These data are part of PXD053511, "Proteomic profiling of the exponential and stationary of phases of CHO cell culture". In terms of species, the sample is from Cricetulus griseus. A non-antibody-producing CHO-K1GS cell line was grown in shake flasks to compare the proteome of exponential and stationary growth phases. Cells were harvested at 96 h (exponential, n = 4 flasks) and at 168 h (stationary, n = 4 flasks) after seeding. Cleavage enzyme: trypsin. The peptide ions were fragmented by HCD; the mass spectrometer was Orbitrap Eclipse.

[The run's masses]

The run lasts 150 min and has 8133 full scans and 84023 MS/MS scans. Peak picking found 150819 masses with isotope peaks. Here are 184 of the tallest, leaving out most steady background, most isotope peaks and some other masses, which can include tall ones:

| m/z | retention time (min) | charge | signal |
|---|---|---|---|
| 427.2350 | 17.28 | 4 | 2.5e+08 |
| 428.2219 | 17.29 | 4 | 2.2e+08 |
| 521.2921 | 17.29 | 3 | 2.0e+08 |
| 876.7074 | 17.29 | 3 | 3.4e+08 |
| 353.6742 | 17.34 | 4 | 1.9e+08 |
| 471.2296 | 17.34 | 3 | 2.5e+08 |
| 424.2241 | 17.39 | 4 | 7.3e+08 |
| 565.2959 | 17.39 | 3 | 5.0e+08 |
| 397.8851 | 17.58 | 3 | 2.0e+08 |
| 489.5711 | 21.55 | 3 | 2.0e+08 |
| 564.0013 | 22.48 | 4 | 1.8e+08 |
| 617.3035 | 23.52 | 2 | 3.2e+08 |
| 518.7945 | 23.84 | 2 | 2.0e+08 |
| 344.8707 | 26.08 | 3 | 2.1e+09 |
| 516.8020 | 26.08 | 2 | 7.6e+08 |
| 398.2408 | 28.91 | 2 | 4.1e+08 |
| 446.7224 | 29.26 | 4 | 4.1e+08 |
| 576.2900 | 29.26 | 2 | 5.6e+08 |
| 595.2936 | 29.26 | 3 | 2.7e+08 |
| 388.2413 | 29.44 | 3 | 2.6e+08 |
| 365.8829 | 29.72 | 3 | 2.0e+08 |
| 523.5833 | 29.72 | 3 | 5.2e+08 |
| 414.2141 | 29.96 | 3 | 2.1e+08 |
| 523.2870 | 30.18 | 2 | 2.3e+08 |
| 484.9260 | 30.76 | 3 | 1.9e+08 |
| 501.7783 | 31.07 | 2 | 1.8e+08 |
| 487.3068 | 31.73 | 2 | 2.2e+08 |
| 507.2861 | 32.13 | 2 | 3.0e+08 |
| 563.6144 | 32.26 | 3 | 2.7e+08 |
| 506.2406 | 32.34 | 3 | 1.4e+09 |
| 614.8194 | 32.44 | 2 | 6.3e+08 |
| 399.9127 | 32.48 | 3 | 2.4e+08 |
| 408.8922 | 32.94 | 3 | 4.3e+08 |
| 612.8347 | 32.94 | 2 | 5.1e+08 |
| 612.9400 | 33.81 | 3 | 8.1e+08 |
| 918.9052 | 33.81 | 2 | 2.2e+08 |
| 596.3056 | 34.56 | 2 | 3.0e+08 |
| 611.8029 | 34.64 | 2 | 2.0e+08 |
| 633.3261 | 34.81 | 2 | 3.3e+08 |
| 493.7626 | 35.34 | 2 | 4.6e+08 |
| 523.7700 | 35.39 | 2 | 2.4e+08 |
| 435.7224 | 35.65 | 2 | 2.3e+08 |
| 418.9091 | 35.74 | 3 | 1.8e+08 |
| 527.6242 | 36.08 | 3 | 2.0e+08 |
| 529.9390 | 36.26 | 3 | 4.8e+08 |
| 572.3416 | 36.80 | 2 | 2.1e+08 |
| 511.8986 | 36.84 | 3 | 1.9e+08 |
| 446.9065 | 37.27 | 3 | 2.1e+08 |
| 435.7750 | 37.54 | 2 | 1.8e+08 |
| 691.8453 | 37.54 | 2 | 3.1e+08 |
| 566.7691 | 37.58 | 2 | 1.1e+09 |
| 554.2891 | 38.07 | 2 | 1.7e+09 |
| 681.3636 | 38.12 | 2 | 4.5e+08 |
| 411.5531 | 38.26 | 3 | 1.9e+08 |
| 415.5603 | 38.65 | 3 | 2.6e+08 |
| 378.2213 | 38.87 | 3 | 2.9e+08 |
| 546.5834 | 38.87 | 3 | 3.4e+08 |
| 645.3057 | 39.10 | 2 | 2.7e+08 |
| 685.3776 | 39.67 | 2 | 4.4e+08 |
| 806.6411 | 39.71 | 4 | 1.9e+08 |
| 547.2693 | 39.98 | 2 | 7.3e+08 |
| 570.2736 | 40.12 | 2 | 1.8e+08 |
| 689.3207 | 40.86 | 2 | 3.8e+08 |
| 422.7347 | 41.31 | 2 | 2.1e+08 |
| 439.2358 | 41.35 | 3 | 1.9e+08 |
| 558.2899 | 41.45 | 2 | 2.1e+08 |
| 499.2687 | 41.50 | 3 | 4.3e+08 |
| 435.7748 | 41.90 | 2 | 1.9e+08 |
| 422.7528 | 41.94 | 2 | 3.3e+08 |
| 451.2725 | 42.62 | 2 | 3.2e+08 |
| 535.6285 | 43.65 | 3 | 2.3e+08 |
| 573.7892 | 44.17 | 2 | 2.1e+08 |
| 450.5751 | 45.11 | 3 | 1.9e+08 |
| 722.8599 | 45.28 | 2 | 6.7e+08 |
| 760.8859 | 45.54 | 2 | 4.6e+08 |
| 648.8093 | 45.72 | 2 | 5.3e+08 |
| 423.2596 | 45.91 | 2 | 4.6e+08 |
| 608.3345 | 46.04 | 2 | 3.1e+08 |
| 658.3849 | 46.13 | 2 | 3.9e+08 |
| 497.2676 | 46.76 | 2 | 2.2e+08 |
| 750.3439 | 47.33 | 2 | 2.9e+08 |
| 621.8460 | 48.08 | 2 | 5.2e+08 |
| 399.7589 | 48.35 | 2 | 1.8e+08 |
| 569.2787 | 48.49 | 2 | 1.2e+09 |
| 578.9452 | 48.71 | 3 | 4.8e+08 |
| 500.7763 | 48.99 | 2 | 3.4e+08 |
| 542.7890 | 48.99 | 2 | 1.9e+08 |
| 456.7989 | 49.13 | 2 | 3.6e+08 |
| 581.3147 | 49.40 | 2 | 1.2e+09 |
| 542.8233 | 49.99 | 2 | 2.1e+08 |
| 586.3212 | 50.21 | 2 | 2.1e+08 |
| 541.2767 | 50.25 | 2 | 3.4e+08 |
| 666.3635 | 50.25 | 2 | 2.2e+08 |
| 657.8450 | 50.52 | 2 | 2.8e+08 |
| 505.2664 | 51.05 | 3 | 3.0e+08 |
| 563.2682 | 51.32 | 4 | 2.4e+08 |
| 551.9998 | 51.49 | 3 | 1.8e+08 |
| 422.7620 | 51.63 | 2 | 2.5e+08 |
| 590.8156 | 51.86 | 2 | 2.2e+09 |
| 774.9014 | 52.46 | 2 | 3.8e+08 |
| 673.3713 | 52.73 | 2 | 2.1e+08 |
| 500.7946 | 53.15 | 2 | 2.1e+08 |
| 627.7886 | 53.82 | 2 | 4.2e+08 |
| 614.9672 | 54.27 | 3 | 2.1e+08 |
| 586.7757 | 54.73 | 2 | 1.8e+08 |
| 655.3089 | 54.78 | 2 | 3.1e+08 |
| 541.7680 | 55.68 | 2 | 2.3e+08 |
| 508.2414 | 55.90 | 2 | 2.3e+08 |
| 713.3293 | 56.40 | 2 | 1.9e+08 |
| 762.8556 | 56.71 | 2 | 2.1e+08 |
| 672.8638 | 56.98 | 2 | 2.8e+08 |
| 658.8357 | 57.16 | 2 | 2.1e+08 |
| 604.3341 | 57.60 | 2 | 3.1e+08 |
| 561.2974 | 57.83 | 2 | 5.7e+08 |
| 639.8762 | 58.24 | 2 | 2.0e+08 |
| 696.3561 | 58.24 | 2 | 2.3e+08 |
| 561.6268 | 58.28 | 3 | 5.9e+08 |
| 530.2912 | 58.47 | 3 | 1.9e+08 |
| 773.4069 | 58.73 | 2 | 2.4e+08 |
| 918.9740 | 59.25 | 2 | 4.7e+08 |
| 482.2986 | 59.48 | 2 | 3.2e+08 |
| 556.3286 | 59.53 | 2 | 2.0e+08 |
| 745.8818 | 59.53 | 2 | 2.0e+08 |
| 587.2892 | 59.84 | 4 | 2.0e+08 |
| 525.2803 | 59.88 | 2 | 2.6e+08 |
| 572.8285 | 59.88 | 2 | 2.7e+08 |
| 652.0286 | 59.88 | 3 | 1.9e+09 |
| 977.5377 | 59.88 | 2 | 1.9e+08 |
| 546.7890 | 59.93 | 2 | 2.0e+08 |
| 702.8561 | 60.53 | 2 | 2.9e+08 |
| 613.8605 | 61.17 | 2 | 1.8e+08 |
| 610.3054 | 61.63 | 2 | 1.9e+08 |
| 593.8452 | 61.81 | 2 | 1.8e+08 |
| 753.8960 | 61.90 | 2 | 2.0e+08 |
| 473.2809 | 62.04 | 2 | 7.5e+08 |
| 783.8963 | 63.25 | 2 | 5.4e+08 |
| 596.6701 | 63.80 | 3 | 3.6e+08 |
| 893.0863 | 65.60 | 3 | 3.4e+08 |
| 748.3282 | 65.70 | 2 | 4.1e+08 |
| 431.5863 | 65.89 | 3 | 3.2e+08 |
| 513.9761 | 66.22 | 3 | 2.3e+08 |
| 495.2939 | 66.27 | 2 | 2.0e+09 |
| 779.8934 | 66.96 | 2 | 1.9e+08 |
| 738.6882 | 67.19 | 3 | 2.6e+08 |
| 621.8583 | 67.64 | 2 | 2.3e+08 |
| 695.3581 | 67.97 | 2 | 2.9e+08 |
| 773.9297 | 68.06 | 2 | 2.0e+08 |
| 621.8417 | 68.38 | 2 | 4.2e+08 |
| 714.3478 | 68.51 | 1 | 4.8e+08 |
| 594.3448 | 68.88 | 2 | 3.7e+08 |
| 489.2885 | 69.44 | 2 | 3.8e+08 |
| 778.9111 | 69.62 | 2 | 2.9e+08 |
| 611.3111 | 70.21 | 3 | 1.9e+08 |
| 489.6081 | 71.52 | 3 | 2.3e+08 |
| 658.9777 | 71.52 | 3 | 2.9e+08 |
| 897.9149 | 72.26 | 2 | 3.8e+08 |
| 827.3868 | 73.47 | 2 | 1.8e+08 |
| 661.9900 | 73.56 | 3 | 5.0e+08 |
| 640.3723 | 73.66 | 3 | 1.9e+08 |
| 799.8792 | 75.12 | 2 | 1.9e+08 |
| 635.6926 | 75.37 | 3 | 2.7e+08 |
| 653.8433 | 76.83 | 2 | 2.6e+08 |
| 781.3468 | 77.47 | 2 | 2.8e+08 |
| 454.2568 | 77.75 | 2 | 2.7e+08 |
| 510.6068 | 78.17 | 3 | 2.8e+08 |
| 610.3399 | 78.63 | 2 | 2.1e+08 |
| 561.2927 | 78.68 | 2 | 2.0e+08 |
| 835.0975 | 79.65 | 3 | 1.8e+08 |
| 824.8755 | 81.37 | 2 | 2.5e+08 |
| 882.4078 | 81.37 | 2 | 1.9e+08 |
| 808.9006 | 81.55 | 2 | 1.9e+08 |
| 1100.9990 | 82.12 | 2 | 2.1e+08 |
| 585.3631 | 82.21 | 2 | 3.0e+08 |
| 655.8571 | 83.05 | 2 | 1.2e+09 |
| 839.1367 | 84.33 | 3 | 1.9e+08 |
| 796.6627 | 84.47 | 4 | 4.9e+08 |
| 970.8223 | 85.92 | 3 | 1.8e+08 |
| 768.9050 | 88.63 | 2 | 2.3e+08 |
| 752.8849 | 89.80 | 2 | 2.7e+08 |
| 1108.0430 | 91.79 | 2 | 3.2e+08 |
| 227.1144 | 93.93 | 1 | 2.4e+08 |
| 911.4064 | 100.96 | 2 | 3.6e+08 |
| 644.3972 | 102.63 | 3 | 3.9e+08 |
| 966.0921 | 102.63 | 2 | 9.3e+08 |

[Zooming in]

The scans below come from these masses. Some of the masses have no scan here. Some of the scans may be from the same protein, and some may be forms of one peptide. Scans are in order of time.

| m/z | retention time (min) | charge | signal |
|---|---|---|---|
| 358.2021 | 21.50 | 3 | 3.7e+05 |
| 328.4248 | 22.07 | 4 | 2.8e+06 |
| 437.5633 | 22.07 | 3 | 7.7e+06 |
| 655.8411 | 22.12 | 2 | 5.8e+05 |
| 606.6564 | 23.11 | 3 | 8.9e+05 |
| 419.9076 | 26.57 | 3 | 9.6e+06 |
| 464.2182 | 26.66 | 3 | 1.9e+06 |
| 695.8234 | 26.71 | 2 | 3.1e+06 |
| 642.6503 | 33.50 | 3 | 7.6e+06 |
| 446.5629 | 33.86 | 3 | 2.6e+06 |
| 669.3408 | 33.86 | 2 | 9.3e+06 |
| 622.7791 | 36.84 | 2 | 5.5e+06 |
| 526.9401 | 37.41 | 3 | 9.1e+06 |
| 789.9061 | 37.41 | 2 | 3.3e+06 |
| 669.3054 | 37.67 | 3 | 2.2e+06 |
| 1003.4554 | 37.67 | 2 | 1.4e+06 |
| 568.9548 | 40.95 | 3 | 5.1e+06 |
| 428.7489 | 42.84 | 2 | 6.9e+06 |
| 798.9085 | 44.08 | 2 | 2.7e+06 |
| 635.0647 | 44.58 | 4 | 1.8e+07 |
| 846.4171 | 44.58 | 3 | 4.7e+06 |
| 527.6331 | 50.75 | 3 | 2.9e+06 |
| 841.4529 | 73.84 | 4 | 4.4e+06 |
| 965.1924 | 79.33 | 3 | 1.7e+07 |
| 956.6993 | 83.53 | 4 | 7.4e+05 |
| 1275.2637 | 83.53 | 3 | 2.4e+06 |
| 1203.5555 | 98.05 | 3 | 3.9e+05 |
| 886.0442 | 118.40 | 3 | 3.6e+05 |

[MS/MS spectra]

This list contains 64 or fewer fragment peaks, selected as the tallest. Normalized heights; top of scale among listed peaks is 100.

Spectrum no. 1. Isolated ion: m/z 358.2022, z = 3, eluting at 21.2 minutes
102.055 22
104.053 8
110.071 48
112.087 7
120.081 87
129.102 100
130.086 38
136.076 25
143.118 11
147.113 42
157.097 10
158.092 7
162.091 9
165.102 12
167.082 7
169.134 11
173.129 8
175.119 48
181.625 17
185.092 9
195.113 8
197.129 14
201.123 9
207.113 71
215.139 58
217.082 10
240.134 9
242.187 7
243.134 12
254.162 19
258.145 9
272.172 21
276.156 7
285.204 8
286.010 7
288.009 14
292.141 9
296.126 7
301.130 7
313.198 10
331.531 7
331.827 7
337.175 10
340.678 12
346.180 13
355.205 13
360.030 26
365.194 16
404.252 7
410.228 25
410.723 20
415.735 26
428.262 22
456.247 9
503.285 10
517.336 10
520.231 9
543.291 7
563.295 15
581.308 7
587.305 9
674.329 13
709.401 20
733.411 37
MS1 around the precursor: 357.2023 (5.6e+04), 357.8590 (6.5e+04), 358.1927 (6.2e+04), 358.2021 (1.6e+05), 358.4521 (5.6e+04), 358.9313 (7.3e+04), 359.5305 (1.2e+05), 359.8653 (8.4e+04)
Peptide call: LEPSELKEK 99%
Source protein: Serine/arginine repetitive matrix 2 (Srrm2, A0A8C2M1J9)
Peak annotations:
ion	m/z
y1	147.113
y2	276.156
y3	404.252
y4	517.336
y6	733.411
y7++	415.735
b2	243.134
y1-H2O	129.102
y1-NH3	130.086
y2-H2O	258.145
a2	215.139
imm E	102.055

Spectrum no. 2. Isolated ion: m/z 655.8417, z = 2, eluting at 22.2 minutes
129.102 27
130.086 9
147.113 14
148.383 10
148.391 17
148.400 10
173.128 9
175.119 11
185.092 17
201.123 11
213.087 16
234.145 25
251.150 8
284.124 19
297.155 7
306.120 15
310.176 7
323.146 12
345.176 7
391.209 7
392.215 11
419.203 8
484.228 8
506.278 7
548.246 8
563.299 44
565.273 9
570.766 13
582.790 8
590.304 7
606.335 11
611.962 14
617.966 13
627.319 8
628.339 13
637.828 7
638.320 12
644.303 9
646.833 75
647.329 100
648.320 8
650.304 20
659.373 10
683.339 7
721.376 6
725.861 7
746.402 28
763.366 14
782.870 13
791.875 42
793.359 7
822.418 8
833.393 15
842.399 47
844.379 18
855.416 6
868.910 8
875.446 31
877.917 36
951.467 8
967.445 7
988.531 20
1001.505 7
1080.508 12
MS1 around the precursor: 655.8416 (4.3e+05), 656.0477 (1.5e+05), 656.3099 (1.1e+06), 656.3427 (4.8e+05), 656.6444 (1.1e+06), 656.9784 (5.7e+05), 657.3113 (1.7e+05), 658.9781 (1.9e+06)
Peptide call: QGHLESPSLQSK 99%
Source protein: Serine/arginine repetitive matrix 2 (Srrm2, A0A8C2M1J9)
Peak annotations:
ion	m/z
y1	147.113
y2	234.145
y6	659.373
y7	746.402
y8	875.446
y9	988.531
y10++	563.299
b3	323.146
b5	565.273
b11++	582.790
y1-H2O	129.102
y1-NH3	130.086
y3-NH3	345.176
b3-NH3	306.120
b4-NH3	419.203
b5-NH3	548.246
precursor-H2O++	646.833
precursor-NH3++	647.329
internal SL-CO	173.128
internal SP	185.092
internal SL	201.123
internal HL	251.150
Probably co-isolated: DPATGTESKEETTEVSASK, 3+, precursor 656.31. Ions: b2 213.087, b3 284.124, y4 392.215, y7 721.376, y8 822.418, y9 951.467, y10 1080.508

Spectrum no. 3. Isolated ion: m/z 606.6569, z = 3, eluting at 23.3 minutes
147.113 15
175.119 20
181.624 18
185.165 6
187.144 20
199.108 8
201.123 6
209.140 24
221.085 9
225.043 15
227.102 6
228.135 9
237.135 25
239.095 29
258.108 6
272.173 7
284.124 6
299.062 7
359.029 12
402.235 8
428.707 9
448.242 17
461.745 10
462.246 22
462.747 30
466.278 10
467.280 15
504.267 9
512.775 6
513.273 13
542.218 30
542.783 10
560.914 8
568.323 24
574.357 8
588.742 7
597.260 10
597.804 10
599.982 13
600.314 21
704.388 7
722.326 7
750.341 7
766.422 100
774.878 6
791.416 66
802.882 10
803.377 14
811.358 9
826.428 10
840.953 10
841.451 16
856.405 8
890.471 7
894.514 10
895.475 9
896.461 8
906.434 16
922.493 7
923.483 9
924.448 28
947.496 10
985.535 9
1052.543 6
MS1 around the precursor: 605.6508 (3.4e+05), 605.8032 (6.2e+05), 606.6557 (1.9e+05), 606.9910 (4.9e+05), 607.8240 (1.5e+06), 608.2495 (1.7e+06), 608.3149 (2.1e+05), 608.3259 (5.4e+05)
Peptide call: HVSSSPESLKPTPAPGAR 90%
Source protein: Serine/arginine repetitive matrix 2 (Srrm2, A0A8C2M1J9)
Peak annotations:
ion	m/z
y1	175.119
y6	568.323
y8	766.422
y9	894.514
y14++	704.388
y16++	791.416
y17++	840.953
b2	237.135
b8	811.358
b9	924.448
b10	1052.543
b9-H2O	906.434
a2	209.140
y17++ iso1	841.451

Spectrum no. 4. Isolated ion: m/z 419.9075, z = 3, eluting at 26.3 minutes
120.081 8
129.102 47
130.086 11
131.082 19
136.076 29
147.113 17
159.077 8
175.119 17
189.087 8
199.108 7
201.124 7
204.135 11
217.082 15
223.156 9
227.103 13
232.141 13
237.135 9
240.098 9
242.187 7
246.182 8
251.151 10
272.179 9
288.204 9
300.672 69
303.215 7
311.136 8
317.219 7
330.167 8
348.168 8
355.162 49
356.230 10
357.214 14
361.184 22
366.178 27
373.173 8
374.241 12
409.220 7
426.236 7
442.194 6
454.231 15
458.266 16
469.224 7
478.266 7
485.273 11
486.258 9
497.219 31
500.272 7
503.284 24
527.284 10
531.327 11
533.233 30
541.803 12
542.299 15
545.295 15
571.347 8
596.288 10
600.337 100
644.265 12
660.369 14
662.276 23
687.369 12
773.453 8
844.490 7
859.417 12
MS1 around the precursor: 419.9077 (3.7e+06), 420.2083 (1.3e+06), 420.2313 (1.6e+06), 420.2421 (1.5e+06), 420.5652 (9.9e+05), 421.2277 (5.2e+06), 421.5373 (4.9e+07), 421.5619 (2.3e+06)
Peptide call: LKSELSPEQVK 99%
Source protein: Serine/arginine repetitive matrix 2 (Srrm2, A0A8C2M1J9)
Peak annotations:
ion	m/z
y1	147.113
y2	246.182
y3	374.241
y4	503.284
y5	600.337
y5++	300.672
y6	687.369
b2	242.187
b4	458.266
b5	571.347
y1-H2O	129.102
y1-NH3	130.086
y3-H2O	356.230
y3-NH3	357.214
y4-H2O	485.273
y4-NH3	486.258
internal SEL	330.167
internal PEQ	355.162
internal SPEQ	442.194
internal PEQV	454.231
Probably co-isolated: SAQQALELDRK, 3+, precursor 420.23. Ions: b2 159.077, y2 303.215, y4 531.327, y5 660.369, y6 773.453, y7 844.490

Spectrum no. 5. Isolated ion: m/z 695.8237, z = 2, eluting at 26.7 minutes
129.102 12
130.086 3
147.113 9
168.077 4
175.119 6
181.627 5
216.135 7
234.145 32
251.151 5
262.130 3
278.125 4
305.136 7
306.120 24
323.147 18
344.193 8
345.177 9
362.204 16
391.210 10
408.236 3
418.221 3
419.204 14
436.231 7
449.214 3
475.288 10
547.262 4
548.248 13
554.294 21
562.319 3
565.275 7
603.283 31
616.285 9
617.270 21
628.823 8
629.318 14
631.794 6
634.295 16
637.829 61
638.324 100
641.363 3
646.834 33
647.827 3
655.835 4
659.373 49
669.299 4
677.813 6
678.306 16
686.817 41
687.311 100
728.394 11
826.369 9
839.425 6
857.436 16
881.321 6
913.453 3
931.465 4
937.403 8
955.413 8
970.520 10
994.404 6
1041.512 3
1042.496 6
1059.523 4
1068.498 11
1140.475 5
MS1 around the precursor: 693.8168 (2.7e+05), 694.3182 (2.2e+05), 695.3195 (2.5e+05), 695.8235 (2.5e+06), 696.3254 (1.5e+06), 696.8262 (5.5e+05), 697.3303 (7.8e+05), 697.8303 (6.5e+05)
Against scan 2, this peptide measures about 79.96 Da heavier. The peaks in common include scan 2's b3, b5, y1, y2 and y6. Moved by the same mass, divided by the ion's charge: that scan's y7 to 826.369, y8 to 955.413, y9 to 1068.498, y10++ to 603.283.
Peptide call: QGHLES(+79.97)PSLQSK 99%
Source protein: Serine/arginine repetitive matrix 2 (Srrm2, A0A8C2M1J9)
Peak annotations:
ion	m/z
y1	147.113
y2	234.145
y3	362.204
y4	475.288
y5	562.319
y6	659.373
y7	826.369
y8	955.413
y9	1068.498
y10++	603.283
y11++	631.794
b3	323.147
b4	436.231
b5	565.275
y1-H2O	129.102
y1-NH3	130.086
y2-H2O	216.135
y3-H2O	344.193
y3-NH3	345.177
y6-H2O	641.363
y7-H3PO4	728.394
y8-H3PO4	857.436
y8-H2O	937.403
y9-H3PO4	970.520
y10-H3PO4++	554.294
b2-H2O	168.077
b3-H2O	305.136
b3-NH3	306.120
b4-H2O	418.221
b4-NH3	419.204
b5-H2O	547.262
b5-NH3	548.248
b6-H3PO4	634.295
b9-H3PO4	931.465
b10-H3PO4	1059.523
b10-NH3	1140.475
a4	408.236
precursor-H3PO4++	646.834
precursor-H2O++	686.817
precursor-NH3++	687.311
internal HL	251.151

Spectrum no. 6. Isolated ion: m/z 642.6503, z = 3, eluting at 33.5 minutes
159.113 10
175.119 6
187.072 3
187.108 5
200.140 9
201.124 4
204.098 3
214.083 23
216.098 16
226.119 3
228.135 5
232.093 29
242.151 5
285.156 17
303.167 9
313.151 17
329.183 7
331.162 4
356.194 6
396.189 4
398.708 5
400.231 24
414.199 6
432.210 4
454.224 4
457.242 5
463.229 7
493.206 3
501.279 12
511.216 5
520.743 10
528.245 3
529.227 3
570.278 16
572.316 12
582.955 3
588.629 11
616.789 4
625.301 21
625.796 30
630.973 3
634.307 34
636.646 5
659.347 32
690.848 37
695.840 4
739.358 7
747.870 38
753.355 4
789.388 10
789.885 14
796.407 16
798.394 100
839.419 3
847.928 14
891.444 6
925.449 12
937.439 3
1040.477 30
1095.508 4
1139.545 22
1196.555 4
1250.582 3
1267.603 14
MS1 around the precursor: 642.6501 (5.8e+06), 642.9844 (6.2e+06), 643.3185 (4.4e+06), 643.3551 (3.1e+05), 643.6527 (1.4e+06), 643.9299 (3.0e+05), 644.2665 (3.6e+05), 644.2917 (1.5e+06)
Peptide call: SGSVTNIQVDEHSATPQR 99%
Source protein: Serine/arginine repetitive matrix 2 (Srrm2, A0A8C2M1J9)
Peak annotations:
ion	m/z
y1	175.119
y3	400.231
y4	501.279
y5	572.316
y7	796.407
y7++	398.708
y8	925.449
y8++	463.229
y9	1040.477
y9++	520.743
y10	1139.545
y10++	570.278
y12++	690.848
y13++	747.870
y14++	798.394
y15++	847.928
y16++	891.444
b3	232.093
b4	331.162
b5	432.210
b12	1267.603
b12++	634.307
y8-H2O++	454.224
y13-NH3++	739.358
y14-H2O++	789.388
y14-NH3++	789.885
y15-NH3++	839.419
b3-H2O	214.083
b4-H2O	313.151
b5-H2O	414.199
b6-H2O	528.245
b6-NH3	529.227
b12-H2O++	625.301
a3	204.098
a4	303.167
precursor-H2O+++	636.646
internal SV-CO	159.113
internal SV	187.108
internal NI-CO	200.140
internal VT	201.124
internal TN	216.098
internal PQ	226.119
internal NI	228.135
internal IQ	242.151
internal TNI	329.183
internal NIQ	356.194
internal TNIQ	457.242

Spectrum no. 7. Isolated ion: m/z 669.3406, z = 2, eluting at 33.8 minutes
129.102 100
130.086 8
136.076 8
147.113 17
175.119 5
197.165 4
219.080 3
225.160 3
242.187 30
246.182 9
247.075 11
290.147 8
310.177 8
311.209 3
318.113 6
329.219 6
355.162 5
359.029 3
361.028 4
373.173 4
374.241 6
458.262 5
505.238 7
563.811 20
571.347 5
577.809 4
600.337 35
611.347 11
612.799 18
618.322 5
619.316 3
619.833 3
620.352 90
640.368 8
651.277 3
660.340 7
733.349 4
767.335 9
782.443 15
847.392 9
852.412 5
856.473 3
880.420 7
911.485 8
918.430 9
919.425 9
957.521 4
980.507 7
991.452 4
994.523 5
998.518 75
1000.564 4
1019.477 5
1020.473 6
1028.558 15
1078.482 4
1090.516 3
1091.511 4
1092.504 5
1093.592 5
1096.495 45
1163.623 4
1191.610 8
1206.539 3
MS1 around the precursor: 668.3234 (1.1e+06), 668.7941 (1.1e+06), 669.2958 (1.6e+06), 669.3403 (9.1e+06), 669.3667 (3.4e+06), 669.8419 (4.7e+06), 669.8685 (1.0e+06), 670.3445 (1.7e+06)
Relative to scan 4, the neutral mass is about 79.97 Da heavier. The peaks in common include scan 4's b2, b4, b5, y1, y2, y3 and y5. Shifted by that mass: that scan's y6 to 767.335.
Peptide call: LKSELS(+79.97)PEQVK 99%
Source protein: Serine/arginine repetitive matrix 2 (Srrm2, A0A8C2M1J9)
Peak annotations:
ion	m/z
y1	147.113
y2	246.182
y3	374.241
y5	600.337
y6	767.335
y7	880.420
y8++	505.238
y9	1096.495
y10++	612.799
b2	242.187
b3	329.219
b4	458.262
b5	571.347
b9	1092.504
y1-H2O	129.102
y1-NH3	130.086
y7-H3PO4	782.443
y8-H3PO4	911.485
y8-H2O	991.452
y9-H3PO4	998.518
y9-H2O	1078.482
y10-H3PO4++	563.811
b2-NH3	225.160
b3-H2O	311.209
b6-H3PO4	640.368
b9-H3PO4	994.523
b10-H3PO4	1093.592
precursor-H3PO4++	620.352
precursor-H2O++	660.340
internal PEQ	355.162

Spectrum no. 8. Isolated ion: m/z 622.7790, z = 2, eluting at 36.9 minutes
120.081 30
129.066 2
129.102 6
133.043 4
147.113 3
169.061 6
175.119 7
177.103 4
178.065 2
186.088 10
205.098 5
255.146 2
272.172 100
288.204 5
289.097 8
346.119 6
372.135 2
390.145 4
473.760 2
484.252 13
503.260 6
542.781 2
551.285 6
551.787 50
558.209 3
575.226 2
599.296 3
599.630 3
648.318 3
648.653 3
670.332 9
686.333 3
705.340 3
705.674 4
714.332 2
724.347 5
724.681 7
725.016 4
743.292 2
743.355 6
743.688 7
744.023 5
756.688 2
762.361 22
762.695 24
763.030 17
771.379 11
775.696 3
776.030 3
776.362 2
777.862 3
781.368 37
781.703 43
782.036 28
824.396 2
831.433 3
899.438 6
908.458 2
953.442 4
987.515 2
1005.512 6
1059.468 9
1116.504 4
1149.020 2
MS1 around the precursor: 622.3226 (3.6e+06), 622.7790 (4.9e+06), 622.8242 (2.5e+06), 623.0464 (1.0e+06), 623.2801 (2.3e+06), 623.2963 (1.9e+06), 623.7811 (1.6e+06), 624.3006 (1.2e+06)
Peptide call: GQC(+57.02)QTWPDPR 98%
Source protein: Serine/arginine repetitive matrix 2 (Srrm2, A0A8C2M1J9)
Peak annotations:
ion	m/z
y1	175.119
y2	272.172
y4	484.252
y5	670.332
y6	771.379
y7	899.438
y8	1059.468
b2	186.088
b3	346.119
b5	575.226
y2-NH3	255.146
b2-NH3	169.061
b6-H2O	743.292
internal C(+57.02)QT-H2O	372.135
internal C(+57.02)QT	390.145
imm C(cam)	133.043

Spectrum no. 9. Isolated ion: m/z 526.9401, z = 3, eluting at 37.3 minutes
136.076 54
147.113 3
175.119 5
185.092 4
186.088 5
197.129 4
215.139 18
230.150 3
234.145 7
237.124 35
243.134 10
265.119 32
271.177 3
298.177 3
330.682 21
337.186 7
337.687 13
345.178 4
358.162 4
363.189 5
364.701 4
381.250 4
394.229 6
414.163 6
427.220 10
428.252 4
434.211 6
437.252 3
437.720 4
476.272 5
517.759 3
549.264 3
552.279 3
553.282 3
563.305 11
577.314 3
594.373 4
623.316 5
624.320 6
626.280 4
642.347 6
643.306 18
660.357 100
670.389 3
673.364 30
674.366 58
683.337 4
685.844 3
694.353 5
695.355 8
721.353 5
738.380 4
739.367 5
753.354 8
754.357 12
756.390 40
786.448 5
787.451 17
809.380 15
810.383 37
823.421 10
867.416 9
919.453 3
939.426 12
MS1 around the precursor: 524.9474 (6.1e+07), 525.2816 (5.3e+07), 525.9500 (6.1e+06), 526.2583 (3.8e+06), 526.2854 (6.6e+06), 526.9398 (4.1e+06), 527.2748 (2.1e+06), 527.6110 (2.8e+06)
Peptide call: TKPDSNLYPSIESK 99%
Source protein: Serine/arginine repetitive matrix 2 (Srrm2, A0A8C2M1J9)
Peak annotations:
ion	m/z
y1	147.113
y2	234.145
y3	363.189
y4	476.272
y5	563.305
y6	660.357
y6++	330.682
y7	823.421
b2	230.150
b6	643.306
b7	756.390
b8	919.453
b10++	552.279
y3-H2O	345.178
y6-H2O	642.347
b6-NH3	626.280
b7-H2O	738.380
internal PS	185.092
internal PSI	298.177
internal PDSN	414.163
internal PSIE	427.220
imm Y	136.076
Probably co-isolated: LEDAADVYR, 2+, precursor 526.26. Ions: y1 175.119, b2 243.134, b3 358.162, y3 437.252, y5 623.316, y6 694.353, y7 809.380

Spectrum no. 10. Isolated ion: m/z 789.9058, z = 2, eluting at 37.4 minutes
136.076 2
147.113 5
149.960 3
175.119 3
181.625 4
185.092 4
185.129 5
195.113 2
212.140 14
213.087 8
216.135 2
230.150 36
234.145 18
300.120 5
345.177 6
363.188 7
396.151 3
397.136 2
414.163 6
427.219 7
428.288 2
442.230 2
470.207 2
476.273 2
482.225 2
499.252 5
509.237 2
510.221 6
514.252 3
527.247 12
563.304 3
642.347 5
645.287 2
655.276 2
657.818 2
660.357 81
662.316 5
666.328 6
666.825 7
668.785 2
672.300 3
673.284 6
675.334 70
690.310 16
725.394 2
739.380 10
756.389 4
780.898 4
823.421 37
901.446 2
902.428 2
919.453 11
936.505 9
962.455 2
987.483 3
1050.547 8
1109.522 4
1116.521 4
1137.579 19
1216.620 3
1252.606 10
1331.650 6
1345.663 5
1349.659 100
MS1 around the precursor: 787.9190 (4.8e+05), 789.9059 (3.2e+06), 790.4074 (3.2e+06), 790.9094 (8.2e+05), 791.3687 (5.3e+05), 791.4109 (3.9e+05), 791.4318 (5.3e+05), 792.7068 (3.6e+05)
Same neutral mass as scan 9, in a different charge state and at about the same time. Recurring here: scan 9's b8, y1, y2, y3, y4, y5, y6 and y7.
Peptide call: TKPDSNLYPSIESK 99%
Source protein: Serine/arginine repetitive matrix 2 (Srrm2, A0A8C2M1J9)
Peak annotations:
ion	m/z
y1	147.113
y2	234.145
y3	363.188
y4	476.273
y5	563.304
y6	660.357
y7	823.421
y8	936.505
y9	1050.547
y10	1137.579
y11	1252.606
y12	1349.659
y12++	675.334
y13++	739.380
b2	230.150
b4	442.230
b7	756.389
b8	919.453
b11	1216.620
b12	1345.663
y2-H2O	216.135
y3-H2O	345.177
y6-H2O	642.347
y12-H2O	1331.650
y12-H2O++	666.328
y12-NH3++	666.825
b2-H2O	212.140
b8-H2O	901.446
b8-NH3	902.428
precursor-H2O++	780.898
internal PS	185.092
internal PD	213.087
internal PDS	300.120
internal PDSN	414.163
internal PSIE	427.219
internal PSIES	514.252
internal PDSNL	527.247
internal PDSNLY	690.310
imm Y	136.076

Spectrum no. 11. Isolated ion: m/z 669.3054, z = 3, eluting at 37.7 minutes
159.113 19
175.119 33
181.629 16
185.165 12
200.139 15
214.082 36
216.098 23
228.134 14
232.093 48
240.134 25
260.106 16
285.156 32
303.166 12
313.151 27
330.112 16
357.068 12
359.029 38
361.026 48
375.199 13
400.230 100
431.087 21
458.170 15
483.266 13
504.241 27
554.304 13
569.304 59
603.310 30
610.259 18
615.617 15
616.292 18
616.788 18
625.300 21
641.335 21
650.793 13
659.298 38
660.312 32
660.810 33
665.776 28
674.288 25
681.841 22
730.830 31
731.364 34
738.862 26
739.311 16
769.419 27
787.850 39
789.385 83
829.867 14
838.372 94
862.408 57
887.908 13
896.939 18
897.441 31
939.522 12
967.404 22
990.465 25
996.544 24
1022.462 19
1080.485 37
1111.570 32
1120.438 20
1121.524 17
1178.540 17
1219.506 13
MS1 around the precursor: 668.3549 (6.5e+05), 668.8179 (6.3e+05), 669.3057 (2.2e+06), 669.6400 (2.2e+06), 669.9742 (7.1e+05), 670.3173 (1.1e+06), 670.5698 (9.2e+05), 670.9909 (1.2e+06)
Against scan 6, the neutral mass is about 79.97 Da heavier. Shared peaks include scan 6's b3, y1 and y3. Shifted by that mass, divided by the ion's charge: that scan's y9 to 1120.438, y10 to 1219.506, y10++ to 610.259, y12++ to 730.830, y13++ to 787.850.
Peptide call: SGSVTNIQVDEHSAT(+79.97)PQR 98%
Source protein: Serine/arginine repetitive matrix 2 (Srrm2, A0A8C2M1J9)
Peak annotations:
ion	m/z
y1	175.119
y3	400.230
y6	739.311
y9	1120.438
y10	1219.506
y10++	610.259
y11++	674.288
y12++	730.830
y13++	787.850
y14++	838.372
y15++	887.908
b3	232.093
y4-H3PO4	483.266
y5-H3PO4	554.304
y9-H3PO4	1022.462
y10-H3PO4	1121.524
y11-NH3++	665.776
y12-H3PO4++	681.841
y13-H3PO4++	738.862
y14-H3PO4++	789.385
y14-NH3++	829.867
b3-H2O	214.082
b4-H2O	313.151
b12-H2O++	625.300
internal NI-CO	200.139
internal TN	216.098
internal NI	228.134

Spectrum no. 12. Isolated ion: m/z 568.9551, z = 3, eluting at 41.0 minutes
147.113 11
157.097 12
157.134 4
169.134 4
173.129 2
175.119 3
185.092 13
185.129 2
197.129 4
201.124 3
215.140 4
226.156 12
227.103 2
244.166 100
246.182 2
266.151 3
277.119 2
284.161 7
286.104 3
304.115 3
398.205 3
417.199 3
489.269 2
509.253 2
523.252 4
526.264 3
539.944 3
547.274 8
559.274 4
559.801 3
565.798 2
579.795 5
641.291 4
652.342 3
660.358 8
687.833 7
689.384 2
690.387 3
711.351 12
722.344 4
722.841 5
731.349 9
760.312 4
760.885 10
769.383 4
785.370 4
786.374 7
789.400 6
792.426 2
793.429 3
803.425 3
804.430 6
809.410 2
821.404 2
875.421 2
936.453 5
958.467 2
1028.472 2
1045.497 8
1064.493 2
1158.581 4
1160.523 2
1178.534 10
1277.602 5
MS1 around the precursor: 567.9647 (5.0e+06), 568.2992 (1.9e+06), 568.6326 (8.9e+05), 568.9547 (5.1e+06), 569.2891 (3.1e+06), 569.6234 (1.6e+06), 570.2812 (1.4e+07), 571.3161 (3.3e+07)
Peptide call: SPVNQDKFELSTDPK 99%
Source protein: Serine/arginine repetitive matrix 2 (Srrm2, A0A8C2M1J9)
Peak annotations:
ion	m/z
y1	147.113
y2	244.166
y5	547.274
y6	660.358
y7	789.400
y12++	711.351
y13++	760.885
y14++	809.410
y14+++	539.944
b2	185.092
b3	284.161
b4	398.205
b5	526.264
b6	641.291
b7	769.383
b9	1045.497
b9++	523.252
b10	1158.581
b10++	579.795
b13++	731.349
y2-H2O	226.156
b3-H2O	266.151
b9-NH3	1028.472
b13-H2O++	722.344
b13-NH3++	722.841
a2	157.097
internal PV-CO	169.134
internal LS-CO	173.129
internal PV	197.129
internal LS	201.124
internal FE	277.119
internal STD-H2O	286.104
internal STD	304.115
internal LSTD	417.199
Probably co-isolated: SKVEDPEINSIQDVK, 3+, precursor 567.63. Ions: y2 246.182, y4 489.269, b5 559.274, y6 689.384, b7 785.370, y7 803.425

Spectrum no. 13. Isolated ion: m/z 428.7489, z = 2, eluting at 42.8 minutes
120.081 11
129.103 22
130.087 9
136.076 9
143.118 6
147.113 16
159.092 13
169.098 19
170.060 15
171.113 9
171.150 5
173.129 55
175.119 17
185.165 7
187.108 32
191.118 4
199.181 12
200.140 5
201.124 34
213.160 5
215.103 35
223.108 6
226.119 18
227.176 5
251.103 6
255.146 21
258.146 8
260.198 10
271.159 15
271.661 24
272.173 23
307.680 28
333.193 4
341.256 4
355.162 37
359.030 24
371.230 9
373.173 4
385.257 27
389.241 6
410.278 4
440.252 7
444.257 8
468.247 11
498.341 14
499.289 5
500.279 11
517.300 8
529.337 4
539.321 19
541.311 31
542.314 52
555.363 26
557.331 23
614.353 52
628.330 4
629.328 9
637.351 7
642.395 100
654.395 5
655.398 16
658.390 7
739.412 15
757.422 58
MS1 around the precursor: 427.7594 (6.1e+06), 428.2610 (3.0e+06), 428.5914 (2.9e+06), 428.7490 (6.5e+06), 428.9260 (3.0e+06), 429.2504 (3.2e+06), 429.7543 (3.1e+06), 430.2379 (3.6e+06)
Peptide call: VDSGLLPR 99%
Source protein: Serine/arginine repetitive matrix 2 (Srrm2, A0A8C2M1J9)
Peak annotations:
ion	m/z
y1	175.119
y2	272.173
y3	385.257
y4	498.341
y5	555.363
y6	642.395
y7	757.422
b2	215.103
y2-NH3	255.146
y7-H2O	739.412
a2	187.108
internal SGL	258.146
internal SGLL	371.230
internal DSGL	373.173
Probably co-isolated: KLVESLPQEIK, 3+, precursor 428.59. Ions: y1 147.113, y2 260.198, b3 341.256, y3 389.241, y4 517.300, b5 557.331, y5 614.353

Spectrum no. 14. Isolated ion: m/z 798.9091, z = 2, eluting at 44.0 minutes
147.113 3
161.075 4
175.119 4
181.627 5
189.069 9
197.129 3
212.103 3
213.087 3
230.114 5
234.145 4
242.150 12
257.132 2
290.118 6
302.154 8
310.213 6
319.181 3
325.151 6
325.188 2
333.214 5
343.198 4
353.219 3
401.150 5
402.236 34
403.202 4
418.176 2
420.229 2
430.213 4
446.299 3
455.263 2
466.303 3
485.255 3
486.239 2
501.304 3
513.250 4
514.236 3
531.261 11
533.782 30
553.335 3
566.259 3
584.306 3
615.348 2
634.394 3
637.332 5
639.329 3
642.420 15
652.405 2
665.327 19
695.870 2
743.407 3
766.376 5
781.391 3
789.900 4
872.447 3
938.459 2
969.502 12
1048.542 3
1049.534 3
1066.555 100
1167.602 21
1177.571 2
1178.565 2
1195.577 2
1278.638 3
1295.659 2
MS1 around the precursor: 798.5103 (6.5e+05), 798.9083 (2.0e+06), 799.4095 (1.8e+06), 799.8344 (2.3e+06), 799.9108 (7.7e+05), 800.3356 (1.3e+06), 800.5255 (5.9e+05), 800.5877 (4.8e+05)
Peptide call: GMLQTPPEQNVPASK 99%
Source protein: Serine/arginine repetitive matrix 2 (Srrm2, A0A8C2M1J9)
Peak annotations:
ion	m/z
y1	147.113
y2	234.145
y4	402.236
y5	501.304
y6	615.348
y7	743.407
y8	872.447
y9	969.502
y9++	485.255
y10	1066.555
y10++	533.782
y11	1167.602
y11++	584.306
y12	1295.659
b2	189.069
b3	302.154
b4	430.213
b5	531.261
b11	1195.577
y10-H2O	1048.542
y10-NH3	1049.534
y12-NH3	1278.638
y12-H2O++	639.329
y13-H2O++	695.870
b5-H2O	513.250
b5-NH3	514.236
b11-H2O	1177.571
a2	161.075
precursor-H2O++	789.900
internal VP	197.129
internal QT-H2O	212.103
internal QT	230.114
internal LQ	242.150
internal LQT-H2O	325.188
internal LQT	343.198
internal PPEQN	566.259
internal PPEQNV	665.327
b11-H2O iso1	1178.565

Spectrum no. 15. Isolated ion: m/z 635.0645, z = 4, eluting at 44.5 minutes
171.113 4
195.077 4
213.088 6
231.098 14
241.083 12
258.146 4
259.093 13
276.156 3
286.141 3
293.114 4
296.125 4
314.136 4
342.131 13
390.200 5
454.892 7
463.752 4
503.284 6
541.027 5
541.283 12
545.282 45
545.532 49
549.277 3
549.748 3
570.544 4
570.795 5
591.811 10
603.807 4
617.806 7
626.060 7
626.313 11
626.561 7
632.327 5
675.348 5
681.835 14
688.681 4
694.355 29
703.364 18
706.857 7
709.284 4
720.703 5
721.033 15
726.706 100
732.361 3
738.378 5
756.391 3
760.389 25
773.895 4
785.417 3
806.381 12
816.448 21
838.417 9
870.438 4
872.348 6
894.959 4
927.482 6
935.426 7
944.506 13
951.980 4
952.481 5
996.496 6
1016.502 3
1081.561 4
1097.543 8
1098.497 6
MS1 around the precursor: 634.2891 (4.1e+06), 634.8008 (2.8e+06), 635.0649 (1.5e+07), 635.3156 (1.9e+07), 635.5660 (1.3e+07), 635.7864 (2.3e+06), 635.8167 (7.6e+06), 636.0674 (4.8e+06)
Peptide call: EETPGQRPMVTETHQLAELNEK 99%
Source protein: Serine/arginine repetitive matrix 2 (Srrm2, A0A8C2M1J9)
Peak annotations:
ion	m/z
y2	276.156
y3	390.200
y4	503.284
y5	632.327
y6	703.364
y7	816.448
y8	944.506
y9	1081.561
y9++	541.283
y10++	591.811
y12++	706.857
y13++	756.391
y15++	870.438
y17+++	675.348
y18+++	694.355
y19+++	726.706
y19++++	545.282
y20+++	760.389
y20++++	570.544
b2	259.093
y2-H2O	258.146
y8-NH3	927.482
y8-H2O++	463.752
b2-H2O	241.083
b3-H2O	342.131
a2	231.098
y19++++ iso1	545.532
y20++++ iso1	570.795

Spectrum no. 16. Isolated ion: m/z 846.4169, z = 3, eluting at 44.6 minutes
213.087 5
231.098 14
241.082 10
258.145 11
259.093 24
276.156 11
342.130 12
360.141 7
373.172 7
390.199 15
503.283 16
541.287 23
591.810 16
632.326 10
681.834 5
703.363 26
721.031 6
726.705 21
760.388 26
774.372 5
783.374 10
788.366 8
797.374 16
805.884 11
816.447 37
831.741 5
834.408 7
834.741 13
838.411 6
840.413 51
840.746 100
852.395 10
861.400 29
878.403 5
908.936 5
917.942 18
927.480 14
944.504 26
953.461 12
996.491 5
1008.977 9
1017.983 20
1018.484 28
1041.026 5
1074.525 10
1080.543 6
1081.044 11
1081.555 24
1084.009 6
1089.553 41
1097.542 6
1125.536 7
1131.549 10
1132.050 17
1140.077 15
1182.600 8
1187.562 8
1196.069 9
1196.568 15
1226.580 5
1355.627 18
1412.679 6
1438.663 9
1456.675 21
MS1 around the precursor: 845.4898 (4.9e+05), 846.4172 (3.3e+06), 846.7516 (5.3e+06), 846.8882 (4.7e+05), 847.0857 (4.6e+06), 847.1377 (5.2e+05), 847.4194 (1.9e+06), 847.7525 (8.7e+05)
Same neutral mass as scan 15, in a different charge state and at about the same time. Recurring here: that scan's y5, y6, y7, y8, y9++, y10++, y19+++ and y20+++.
Peptide call: EETPGQRPMVTETHQLAELNEK 99%
Source protein: Serine/arginine repetitive matrix 2 (Srrm2, A0A8C2M1J9)
Peak annotations:
ion	m/z
y2	276.156
y3	390.199
y4	503.283
y5	632.326
y6	703.363
y7	816.447
y8	944.504
y9++	541.287
y10++	591.810
y18++	1041.026
y19++	1089.553
y19+++	726.705
y20++	1140.077
y20+++	760.388
b2	259.093
b3	360.141
b10	1125.536
b11	1226.580
b12	1355.627
b13	1456.675
b14++	797.374
b15++	861.400
b16++	917.942
b17++	953.461
b18++	1017.983
b19++	1074.525
b20++	1131.549
b21++	1196.069
y2-H2O	258.145
y3-NH3	373.172
y8-NH3	927.480
y19-H2O++	1080.543
y19-NH3++	1081.044
b2-H2O	241.082
b3-H2O	342.130
b8-NH3	878.403
b13-H2O	1438.663
b14-H2O++	788.366
b15-H2O++	852.395
b16-H2O++	908.936
b18-H2O++	1008.977
b21-NH3++	1187.562
a2	231.098
a10	1097.542
precursor-H2O+++	840.413
precursor-NH3+++	840.746
b18++ iso1	1018.484
y19-NH3++ iso1	1081.555
b20++ iso1	1132.050
b21++ iso1	1196.568

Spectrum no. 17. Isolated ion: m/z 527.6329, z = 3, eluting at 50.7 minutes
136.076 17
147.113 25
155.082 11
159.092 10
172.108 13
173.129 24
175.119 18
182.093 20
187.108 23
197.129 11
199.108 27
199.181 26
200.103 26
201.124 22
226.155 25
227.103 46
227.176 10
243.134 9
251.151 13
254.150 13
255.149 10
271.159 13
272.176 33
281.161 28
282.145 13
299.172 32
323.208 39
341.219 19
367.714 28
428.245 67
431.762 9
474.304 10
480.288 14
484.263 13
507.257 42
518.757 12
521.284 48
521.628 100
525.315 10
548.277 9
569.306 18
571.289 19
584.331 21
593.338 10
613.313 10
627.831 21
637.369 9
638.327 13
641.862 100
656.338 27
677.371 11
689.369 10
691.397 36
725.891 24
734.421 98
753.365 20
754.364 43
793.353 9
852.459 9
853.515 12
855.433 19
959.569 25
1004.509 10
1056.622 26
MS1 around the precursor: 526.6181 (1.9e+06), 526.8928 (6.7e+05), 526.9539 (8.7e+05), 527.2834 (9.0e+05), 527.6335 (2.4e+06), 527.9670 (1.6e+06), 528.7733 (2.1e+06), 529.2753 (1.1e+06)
Peptide call: QAVPEPPKPYSLVR 99%
Source protein: Serine/arginine repetitive matrix 2 (Srrm2, A0A8C2M1J9)
Peak annotations:
ion	m/z
y1	175.119
y4	474.304
y5	637.369
y6	734.421
y6++	367.714
y7++	431.762
y8	959.569
y8++	480.288
y9	1056.622
y10++	593.338
y11++	641.862
y11+++	428.245
y12++	691.397
b2	200.103
b3	299.172
y10-H2O++	584.331
b2-H2O	182.093
b3-H2O	281.161
b3-NH3	282.145
b5-H2O	507.257
a2	172.108
precursor-H2O+++	521.628
internal SL-CO	173.129
internal VP	197.129
internal PE-CO	199.108
internal SL	201.124
internal PK	226.155
internal PE	227.103
internal PPK	323.208
imm Y	136.076

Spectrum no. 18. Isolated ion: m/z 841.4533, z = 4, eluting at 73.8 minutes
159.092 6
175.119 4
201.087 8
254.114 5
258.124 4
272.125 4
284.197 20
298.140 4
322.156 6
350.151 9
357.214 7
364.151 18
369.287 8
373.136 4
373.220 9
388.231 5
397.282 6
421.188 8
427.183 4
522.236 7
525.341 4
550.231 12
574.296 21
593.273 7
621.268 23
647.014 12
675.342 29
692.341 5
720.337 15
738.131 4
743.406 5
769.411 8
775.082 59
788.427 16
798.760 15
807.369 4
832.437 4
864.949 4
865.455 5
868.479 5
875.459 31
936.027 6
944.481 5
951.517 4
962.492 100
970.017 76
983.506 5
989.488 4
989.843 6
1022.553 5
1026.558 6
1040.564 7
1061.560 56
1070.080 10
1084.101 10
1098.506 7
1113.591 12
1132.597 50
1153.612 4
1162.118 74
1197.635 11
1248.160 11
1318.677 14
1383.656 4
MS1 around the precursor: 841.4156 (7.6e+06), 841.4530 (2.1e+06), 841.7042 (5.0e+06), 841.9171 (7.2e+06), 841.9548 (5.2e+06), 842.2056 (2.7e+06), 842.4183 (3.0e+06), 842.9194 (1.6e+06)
Peptide call: LGLIQEDVTAPSSLPIQDRPESSTVLKDTPR 99%
Source protein: Serine/arginine repetitive matrix 2 (Srrm2, A0A8C2M1J9)
Peak annotations:
ion	m/z
y1	175.119
y3	373.220
y13++	743.406
y15++	864.949
y17++	970.017
y17+++	647.014
y18++	1026.558
y19++	1070.080
y20++	1113.591
y21++	1162.118
y21+++	775.082
y22++	1197.635
y22+++	798.760
y23++	1248.160
y23+++	832.437
b3	284.197
b4	397.282
b5	525.341
b7	769.411
b8	868.479
b10	1040.564
y19-NH3++	1061.560
y21-NH3++	1153.612
b9-H2O	951.517
b10-H2O	1022.553
a4	369.287
internal PSS-H2O	254.114
internal PSS	272.125
internal LKD	357.214
internal QED	373.136
y15++ iso1	865.455
Probably co-isolated: AEYWAVSSLTGENVR, 2+, precursor 841.41. Ions: b2 201.087, b3 364.151, y3 388.231, b4 550.231, y5 574.296, b5 621.268, y6 675.342, b6 720.337, y7 788.427, b7 807.369, y8 875.459, y9 962.492, y11 1132.597, y12 1318.677

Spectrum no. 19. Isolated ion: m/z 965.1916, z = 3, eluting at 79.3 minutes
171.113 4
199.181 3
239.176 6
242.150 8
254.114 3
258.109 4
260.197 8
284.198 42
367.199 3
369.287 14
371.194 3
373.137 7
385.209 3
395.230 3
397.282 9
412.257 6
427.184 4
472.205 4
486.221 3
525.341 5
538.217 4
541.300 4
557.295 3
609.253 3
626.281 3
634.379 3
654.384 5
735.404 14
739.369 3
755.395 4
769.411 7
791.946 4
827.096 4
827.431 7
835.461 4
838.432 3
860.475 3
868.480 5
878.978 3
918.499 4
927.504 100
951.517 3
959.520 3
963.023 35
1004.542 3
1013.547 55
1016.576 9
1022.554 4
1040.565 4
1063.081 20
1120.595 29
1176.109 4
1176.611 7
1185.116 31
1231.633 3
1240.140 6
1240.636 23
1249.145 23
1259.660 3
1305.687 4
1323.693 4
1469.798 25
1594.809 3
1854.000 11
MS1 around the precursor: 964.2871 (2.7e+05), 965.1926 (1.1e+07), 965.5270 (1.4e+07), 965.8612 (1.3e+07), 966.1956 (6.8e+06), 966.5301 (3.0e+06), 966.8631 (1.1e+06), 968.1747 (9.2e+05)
Compared with scan 18, this peptide measures about 469.23 Da lighter. Recurring here: scan 18's b3, b4, b5, b7, b8 and b10. Shifted by that mass, divided by the ion's charge: that scan's y17++ to 735.404 (y13++ here), y18++ to 791.946 (y14++ here), y19++ to 835.461 (y15++ here), y20++ to 878.978 (y16++ here), y21++ to 927.504 (y17++ here).
Peptide call: LGLIQEDVTAPSSLPIQDRPESSTVLK 99%
Source protein: Serine/arginine repetitive matrix 2 (Srrm2, A0A8C2M1J9)
Peak annotations:
ion	m/z
y2	260.197
y6	634.379
y8	860.475
y9	1016.576
y11	1259.660
y13	1469.798
y13++	735.404
y14++	791.946
y15++	835.461
y16++	878.978
y17	1854.000
y17++	927.504
y18++	963.023
y19++	1013.547
y20++	1063.081
y21++	1120.595
y22++	1185.116
y23++	1249.145
y24++	1305.687
b2	171.113
b3	284.198
b4	397.282
b5	525.341
b6	654.384
b7	769.411
b8	868.480
b10	1040.565
y10-H2O++	557.295
y17-H2O++	918.499
y19-H2O++	1004.542
y22-H2O++	1176.109
y22-NH3++	1176.611
y23-H2O++	1240.140
y23-NH3++	1240.636
b9-H2O	951.517
b10-H2O	1022.554
a4	369.287
precursor-NH3+++	959.520
internal IQ	242.150
internal QE	258.109
internal IQE	371.194
internal QED	373.137
internal PSSL	385.209
internal GLIQ	412.257
internal QEDV	472.205
internal IQED	486.221

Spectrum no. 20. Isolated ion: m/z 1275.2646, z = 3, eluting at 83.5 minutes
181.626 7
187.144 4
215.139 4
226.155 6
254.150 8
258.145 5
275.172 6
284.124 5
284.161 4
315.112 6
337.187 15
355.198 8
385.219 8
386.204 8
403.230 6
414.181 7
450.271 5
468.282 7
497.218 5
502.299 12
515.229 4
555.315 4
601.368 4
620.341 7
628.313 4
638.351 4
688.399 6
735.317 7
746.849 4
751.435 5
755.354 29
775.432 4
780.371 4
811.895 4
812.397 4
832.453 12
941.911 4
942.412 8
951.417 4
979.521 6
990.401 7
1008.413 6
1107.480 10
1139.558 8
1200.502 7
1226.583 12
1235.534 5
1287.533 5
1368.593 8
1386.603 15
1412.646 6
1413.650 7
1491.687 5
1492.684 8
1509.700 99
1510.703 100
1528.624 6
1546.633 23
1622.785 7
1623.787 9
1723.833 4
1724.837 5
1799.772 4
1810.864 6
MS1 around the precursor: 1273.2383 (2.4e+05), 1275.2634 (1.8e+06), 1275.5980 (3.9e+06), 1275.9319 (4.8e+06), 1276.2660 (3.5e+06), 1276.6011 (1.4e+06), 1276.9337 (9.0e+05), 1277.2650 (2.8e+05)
Peptide call: SKDSSTESSGSFSVC(+57.02)PGVTLSTLPGESC(+57.02)FGSSVVQQK 99%
Source protein: Serine/arginine repetitive matrix 2 (Srrm2, A0A8C2M1J9)
Peak annotations:
ion	m/z
y2	275.172
y3	403.230
y4	502.299
y5	601.368
y6	688.399
y7	775.432
y8	832.453
y9	979.521
y10	1139.558
y11	1226.583
y13	1412.646
y14	1509.700
y14++	755.354
y15	1622.785
y15++	811.895
y16	1723.833
y17	1810.864
b7	735.317
b12	1200.502
b13	1287.533
b14	1386.603
b15	1546.633
b18	1799.772
y2-NH3	258.145
y3-H2O	385.219
y3-NH3	386.204
y14-H2O	1491.687
y14-NH3	1492.684
b14-H2O	1368.593
b15-H2O	1528.624
b19-H2O++	941.911
internal TL-CO	187.144
internal TL	215.139
internal PGV	254.150
internal PGE	284.124
internal C(+57.02)PG	315.112
internal PGVT	355.198
internal VC(+57.02)PG	414.181
internal PGVTL	468.282
internal PGVTLS	555.315
y15++ iso1	812.397
b19-H2O++ iso1	942.412
y13 iso1	1413.650
y14 iso1	1510.703
y15 iso1	1623.787
y16 iso1	1724.837

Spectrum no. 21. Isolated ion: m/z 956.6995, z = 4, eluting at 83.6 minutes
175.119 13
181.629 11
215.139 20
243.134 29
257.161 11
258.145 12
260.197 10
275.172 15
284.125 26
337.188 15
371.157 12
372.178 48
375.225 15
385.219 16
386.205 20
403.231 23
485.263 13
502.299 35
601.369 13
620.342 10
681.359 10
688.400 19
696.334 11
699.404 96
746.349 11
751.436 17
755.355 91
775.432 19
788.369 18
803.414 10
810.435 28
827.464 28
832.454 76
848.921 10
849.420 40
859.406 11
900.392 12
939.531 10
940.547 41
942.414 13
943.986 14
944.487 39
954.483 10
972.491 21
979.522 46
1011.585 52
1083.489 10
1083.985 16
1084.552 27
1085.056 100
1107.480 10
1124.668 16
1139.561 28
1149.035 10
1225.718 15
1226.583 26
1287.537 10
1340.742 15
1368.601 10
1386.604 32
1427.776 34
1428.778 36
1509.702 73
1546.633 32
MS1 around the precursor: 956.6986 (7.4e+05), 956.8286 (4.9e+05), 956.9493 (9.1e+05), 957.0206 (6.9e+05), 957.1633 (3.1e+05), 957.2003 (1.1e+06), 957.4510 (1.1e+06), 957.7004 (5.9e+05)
The same neutral mass as scan 20, at another charge and at about the same time. The peaks in common include scan 20's y6, y7, y8, y9, y10, y11, y14 and y14++.
Peptide call: SKDSSTESSGSFSVC(+57.02)PGVTLSTLPGESC(+57.02)FGSSVVQQK 90%
Source protein: Serine/arginine repetitive matrix 2 (Srrm2, A0A8C2M1J9)
Peak annotations:
ion	m/z
y2	275.172
y3	403.231
y4	502.299
y5	601.369
y6	688.400
y7	775.432
y8	832.454
y9	979.522
y10	1139.561
y11	1226.583
y14	1509.702
y14++	755.355
b13	1287.537
b14	1386.604
b15	1546.633
b18++	900.392
y2-H2O	257.161
y2-NH3	258.145
y3-H2O	385.219
y3-NH3	386.205
y14-H2O++	746.349
b14-H2O	1368.601
b23-H2O++	1149.035
internal PGE	284.125
internal PGES	371.157

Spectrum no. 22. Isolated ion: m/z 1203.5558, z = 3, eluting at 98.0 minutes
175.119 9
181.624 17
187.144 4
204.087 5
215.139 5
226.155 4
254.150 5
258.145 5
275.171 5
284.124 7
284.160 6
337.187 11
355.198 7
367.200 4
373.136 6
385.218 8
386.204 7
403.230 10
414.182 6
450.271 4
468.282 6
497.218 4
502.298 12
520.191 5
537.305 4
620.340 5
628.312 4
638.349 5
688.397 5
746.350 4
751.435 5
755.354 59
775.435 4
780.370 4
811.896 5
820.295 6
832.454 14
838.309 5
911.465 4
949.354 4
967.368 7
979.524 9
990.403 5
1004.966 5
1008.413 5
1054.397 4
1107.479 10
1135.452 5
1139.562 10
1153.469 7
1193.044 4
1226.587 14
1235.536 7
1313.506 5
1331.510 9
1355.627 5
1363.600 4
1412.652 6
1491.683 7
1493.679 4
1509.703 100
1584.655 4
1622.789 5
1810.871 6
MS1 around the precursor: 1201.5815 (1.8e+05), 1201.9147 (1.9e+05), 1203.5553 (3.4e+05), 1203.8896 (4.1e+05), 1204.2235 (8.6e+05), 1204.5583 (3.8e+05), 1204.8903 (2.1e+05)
Relative to scan 21, the neutral mass is about 215.12 Da lighter. Recurring here: that scan's y6, y7, y8, y9, y10, y11, y14 and y14++. Shifted by that mass: that scan's b15 to 1331.510 (b13 here).
Peptide call: DSSTESSGSFSVC(+57.02)PGVTLSTLPGESC(+57.02)FGSSVVQQK 99%
Source protein: Serine/arginine repetitive matrix 2 (Srrm2, A0A8C2M1J9)
Peak annotations:
ion	m/z
y2	275.171
y3	403.230
y4	502.298
y6	688.397
y7	775.435
y8	832.454
y9	979.524
y10	1139.562
y11	1226.587
y12	1355.627
y13	1412.652
y14	1509.703
y14++	755.354
y15	1622.789
y15++	811.896
y17	1810.871
b5	520.191
b9	838.309
b13	1331.510
b16	1584.655
y2-NH3	258.145
y3-H2O	385.218
y3-NH3	386.204
y14-H2O	1491.683
y14-H2O++	746.350
b4-H2O	373.136
b9-H2O	820.295
b10-H2O	967.368
b11-H2O	1054.397
b12-H2O	1153.469
b13-H2O	1313.506
internal TL-CO	187.144
internal TL	215.139
internal PGV	254.150
internal PGE	284.124
internal PGVT	355.198
internal VC(+57.02)PG	414.182
internal PGVTL	468.282

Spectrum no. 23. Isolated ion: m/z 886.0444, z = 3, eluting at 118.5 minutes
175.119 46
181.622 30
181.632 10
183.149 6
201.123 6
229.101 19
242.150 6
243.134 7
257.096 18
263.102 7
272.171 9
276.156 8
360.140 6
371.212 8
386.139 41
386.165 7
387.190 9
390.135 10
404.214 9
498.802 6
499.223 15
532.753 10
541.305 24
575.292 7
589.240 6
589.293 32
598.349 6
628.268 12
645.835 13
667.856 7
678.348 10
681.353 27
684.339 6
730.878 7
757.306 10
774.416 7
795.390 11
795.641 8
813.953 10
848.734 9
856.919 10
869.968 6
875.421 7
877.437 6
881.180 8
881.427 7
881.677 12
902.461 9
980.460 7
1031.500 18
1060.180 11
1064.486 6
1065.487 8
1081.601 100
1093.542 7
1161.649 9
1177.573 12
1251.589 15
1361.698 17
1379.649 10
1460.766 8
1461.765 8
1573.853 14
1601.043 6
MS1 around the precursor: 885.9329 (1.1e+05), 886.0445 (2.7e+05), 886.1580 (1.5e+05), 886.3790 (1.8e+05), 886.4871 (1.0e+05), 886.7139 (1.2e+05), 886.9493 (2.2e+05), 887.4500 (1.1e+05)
Peptide call: C(+39.99)LELEEMMEEQGYEEQQIQEK 75%; else anything else 25%
Source protein: Serine/arginine repetitive matrix 2 (Srrm2, A0A8C2M1J9), if the peptide is right
Peak annotations:
ion	m/z
y2	276.156
y3	404.214
y7	902.461
y8	1031.500
y10	1251.589
y11	1379.649
b2	257.096
b3	386.139
b4	499.223
b5	628.268
b6	757.306
y3-NH3	387.190
a2	229.101
internal EQQ	386.165
internal EEM	390.135

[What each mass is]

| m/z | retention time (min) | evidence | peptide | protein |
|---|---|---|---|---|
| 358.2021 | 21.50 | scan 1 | LEPSELKEK | Srrm2 |
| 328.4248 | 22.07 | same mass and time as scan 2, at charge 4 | QGHLESPSLQSK | Srrm2 |
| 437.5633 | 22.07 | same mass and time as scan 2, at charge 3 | QGHLESPSLQSK | Srrm2 |
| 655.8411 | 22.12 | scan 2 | QGHLESPSLQSK | Srrm2 |
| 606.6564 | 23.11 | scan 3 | HVSSSPESLKPTPAPGAR | Srrm2 |
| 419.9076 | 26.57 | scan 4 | LKSELSPEQVK | Srrm2 |
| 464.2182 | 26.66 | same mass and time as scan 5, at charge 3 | QGHLES(+79.97)PSLQSK | Srrm2 |
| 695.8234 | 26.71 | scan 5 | QGHLES(+79.97)PSLQSK | Srrm2 |
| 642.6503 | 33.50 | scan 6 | SGSVTNIQVDEHSATPQR | Srrm2 |
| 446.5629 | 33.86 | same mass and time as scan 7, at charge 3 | LKSELS(+79.97)PEQVK | Srrm2 |
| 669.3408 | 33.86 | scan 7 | LKSELS(+79.97)PEQVK | Srrm2 |
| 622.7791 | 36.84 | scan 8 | GQC(+57.02)QTWPDPR | Srrm2 |
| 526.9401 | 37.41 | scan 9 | TKPDSNLYPSIESK | Srrm2 |
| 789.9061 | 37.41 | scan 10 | TKPDSNLYPSIESK | Srrm2 |
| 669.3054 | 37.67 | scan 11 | SGSVTNIQVDEHSAT(+79.97)PQR | Srrm2 |
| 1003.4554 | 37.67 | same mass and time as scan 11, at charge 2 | SGSVTNIQVDEHSAT(+79.97)PQR | Srrm2 |
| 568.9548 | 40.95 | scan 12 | SPVNQDKFELSTDPK | Srrm2 |
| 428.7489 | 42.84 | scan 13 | VDSGLLPR | Srrm2 |
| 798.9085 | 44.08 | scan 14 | GMLQTPPEQNVPASK | Srrm2 |
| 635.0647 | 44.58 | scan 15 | EETPGQRPMVTETHQLAELNEK | Srrm2 |
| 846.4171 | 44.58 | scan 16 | EETPGQRPMVTETHQLAELNEK | Srrm2 |
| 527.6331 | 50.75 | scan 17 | QAVPEPPKPYSLVR | Srrm2 |
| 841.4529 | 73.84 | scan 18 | LGLIQEDVTAPSSLPIQDRPESSTVLKDTPR | Srrm2 |
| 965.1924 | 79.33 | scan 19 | LGLIQEDVTAPSSLPIQDRPESSTVLK | Srrm2 |
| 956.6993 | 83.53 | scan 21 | SKDSSTESSGSFSVC(+57.02)PGVTLSTLPGESC(+57.02)FGSSVVQQK | Srrm2 |
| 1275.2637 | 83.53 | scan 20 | SKDSSTESSGSFSVC(+57.02)PGVTLSTLPGESC(+57.02)FGSSVVQQK | Srrm2 |
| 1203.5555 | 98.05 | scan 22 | DSSTESSGSFSVC(+57.02)PGVTLSTLPGESC(+57.02)FGSSVVQQK | Srrm2 |
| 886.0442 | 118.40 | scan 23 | C(+39.99)LELEEMMEEQGYEEQQIQEK (uncertain) | Srrm2, if the peptide is right |

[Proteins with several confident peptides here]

- Scans 1, 2, 3, 4, 5, 6, 7, 8, 9, 10, 11, 12, 13, 14, 15, 16, 17, 18, 19, 20, 21 and 22: 16 peptides of Serine/arginine repetitive matrix 2 (Srrm2, A0A8C2M1J9). These scans cover residues 109-130, 162-175, 431-448, 829-846, 934-941, 972-986, 994-1040, 1050-1061, 1084-1123 and 1131-1170 of its 2704 residues. Scan 23 may belong here too.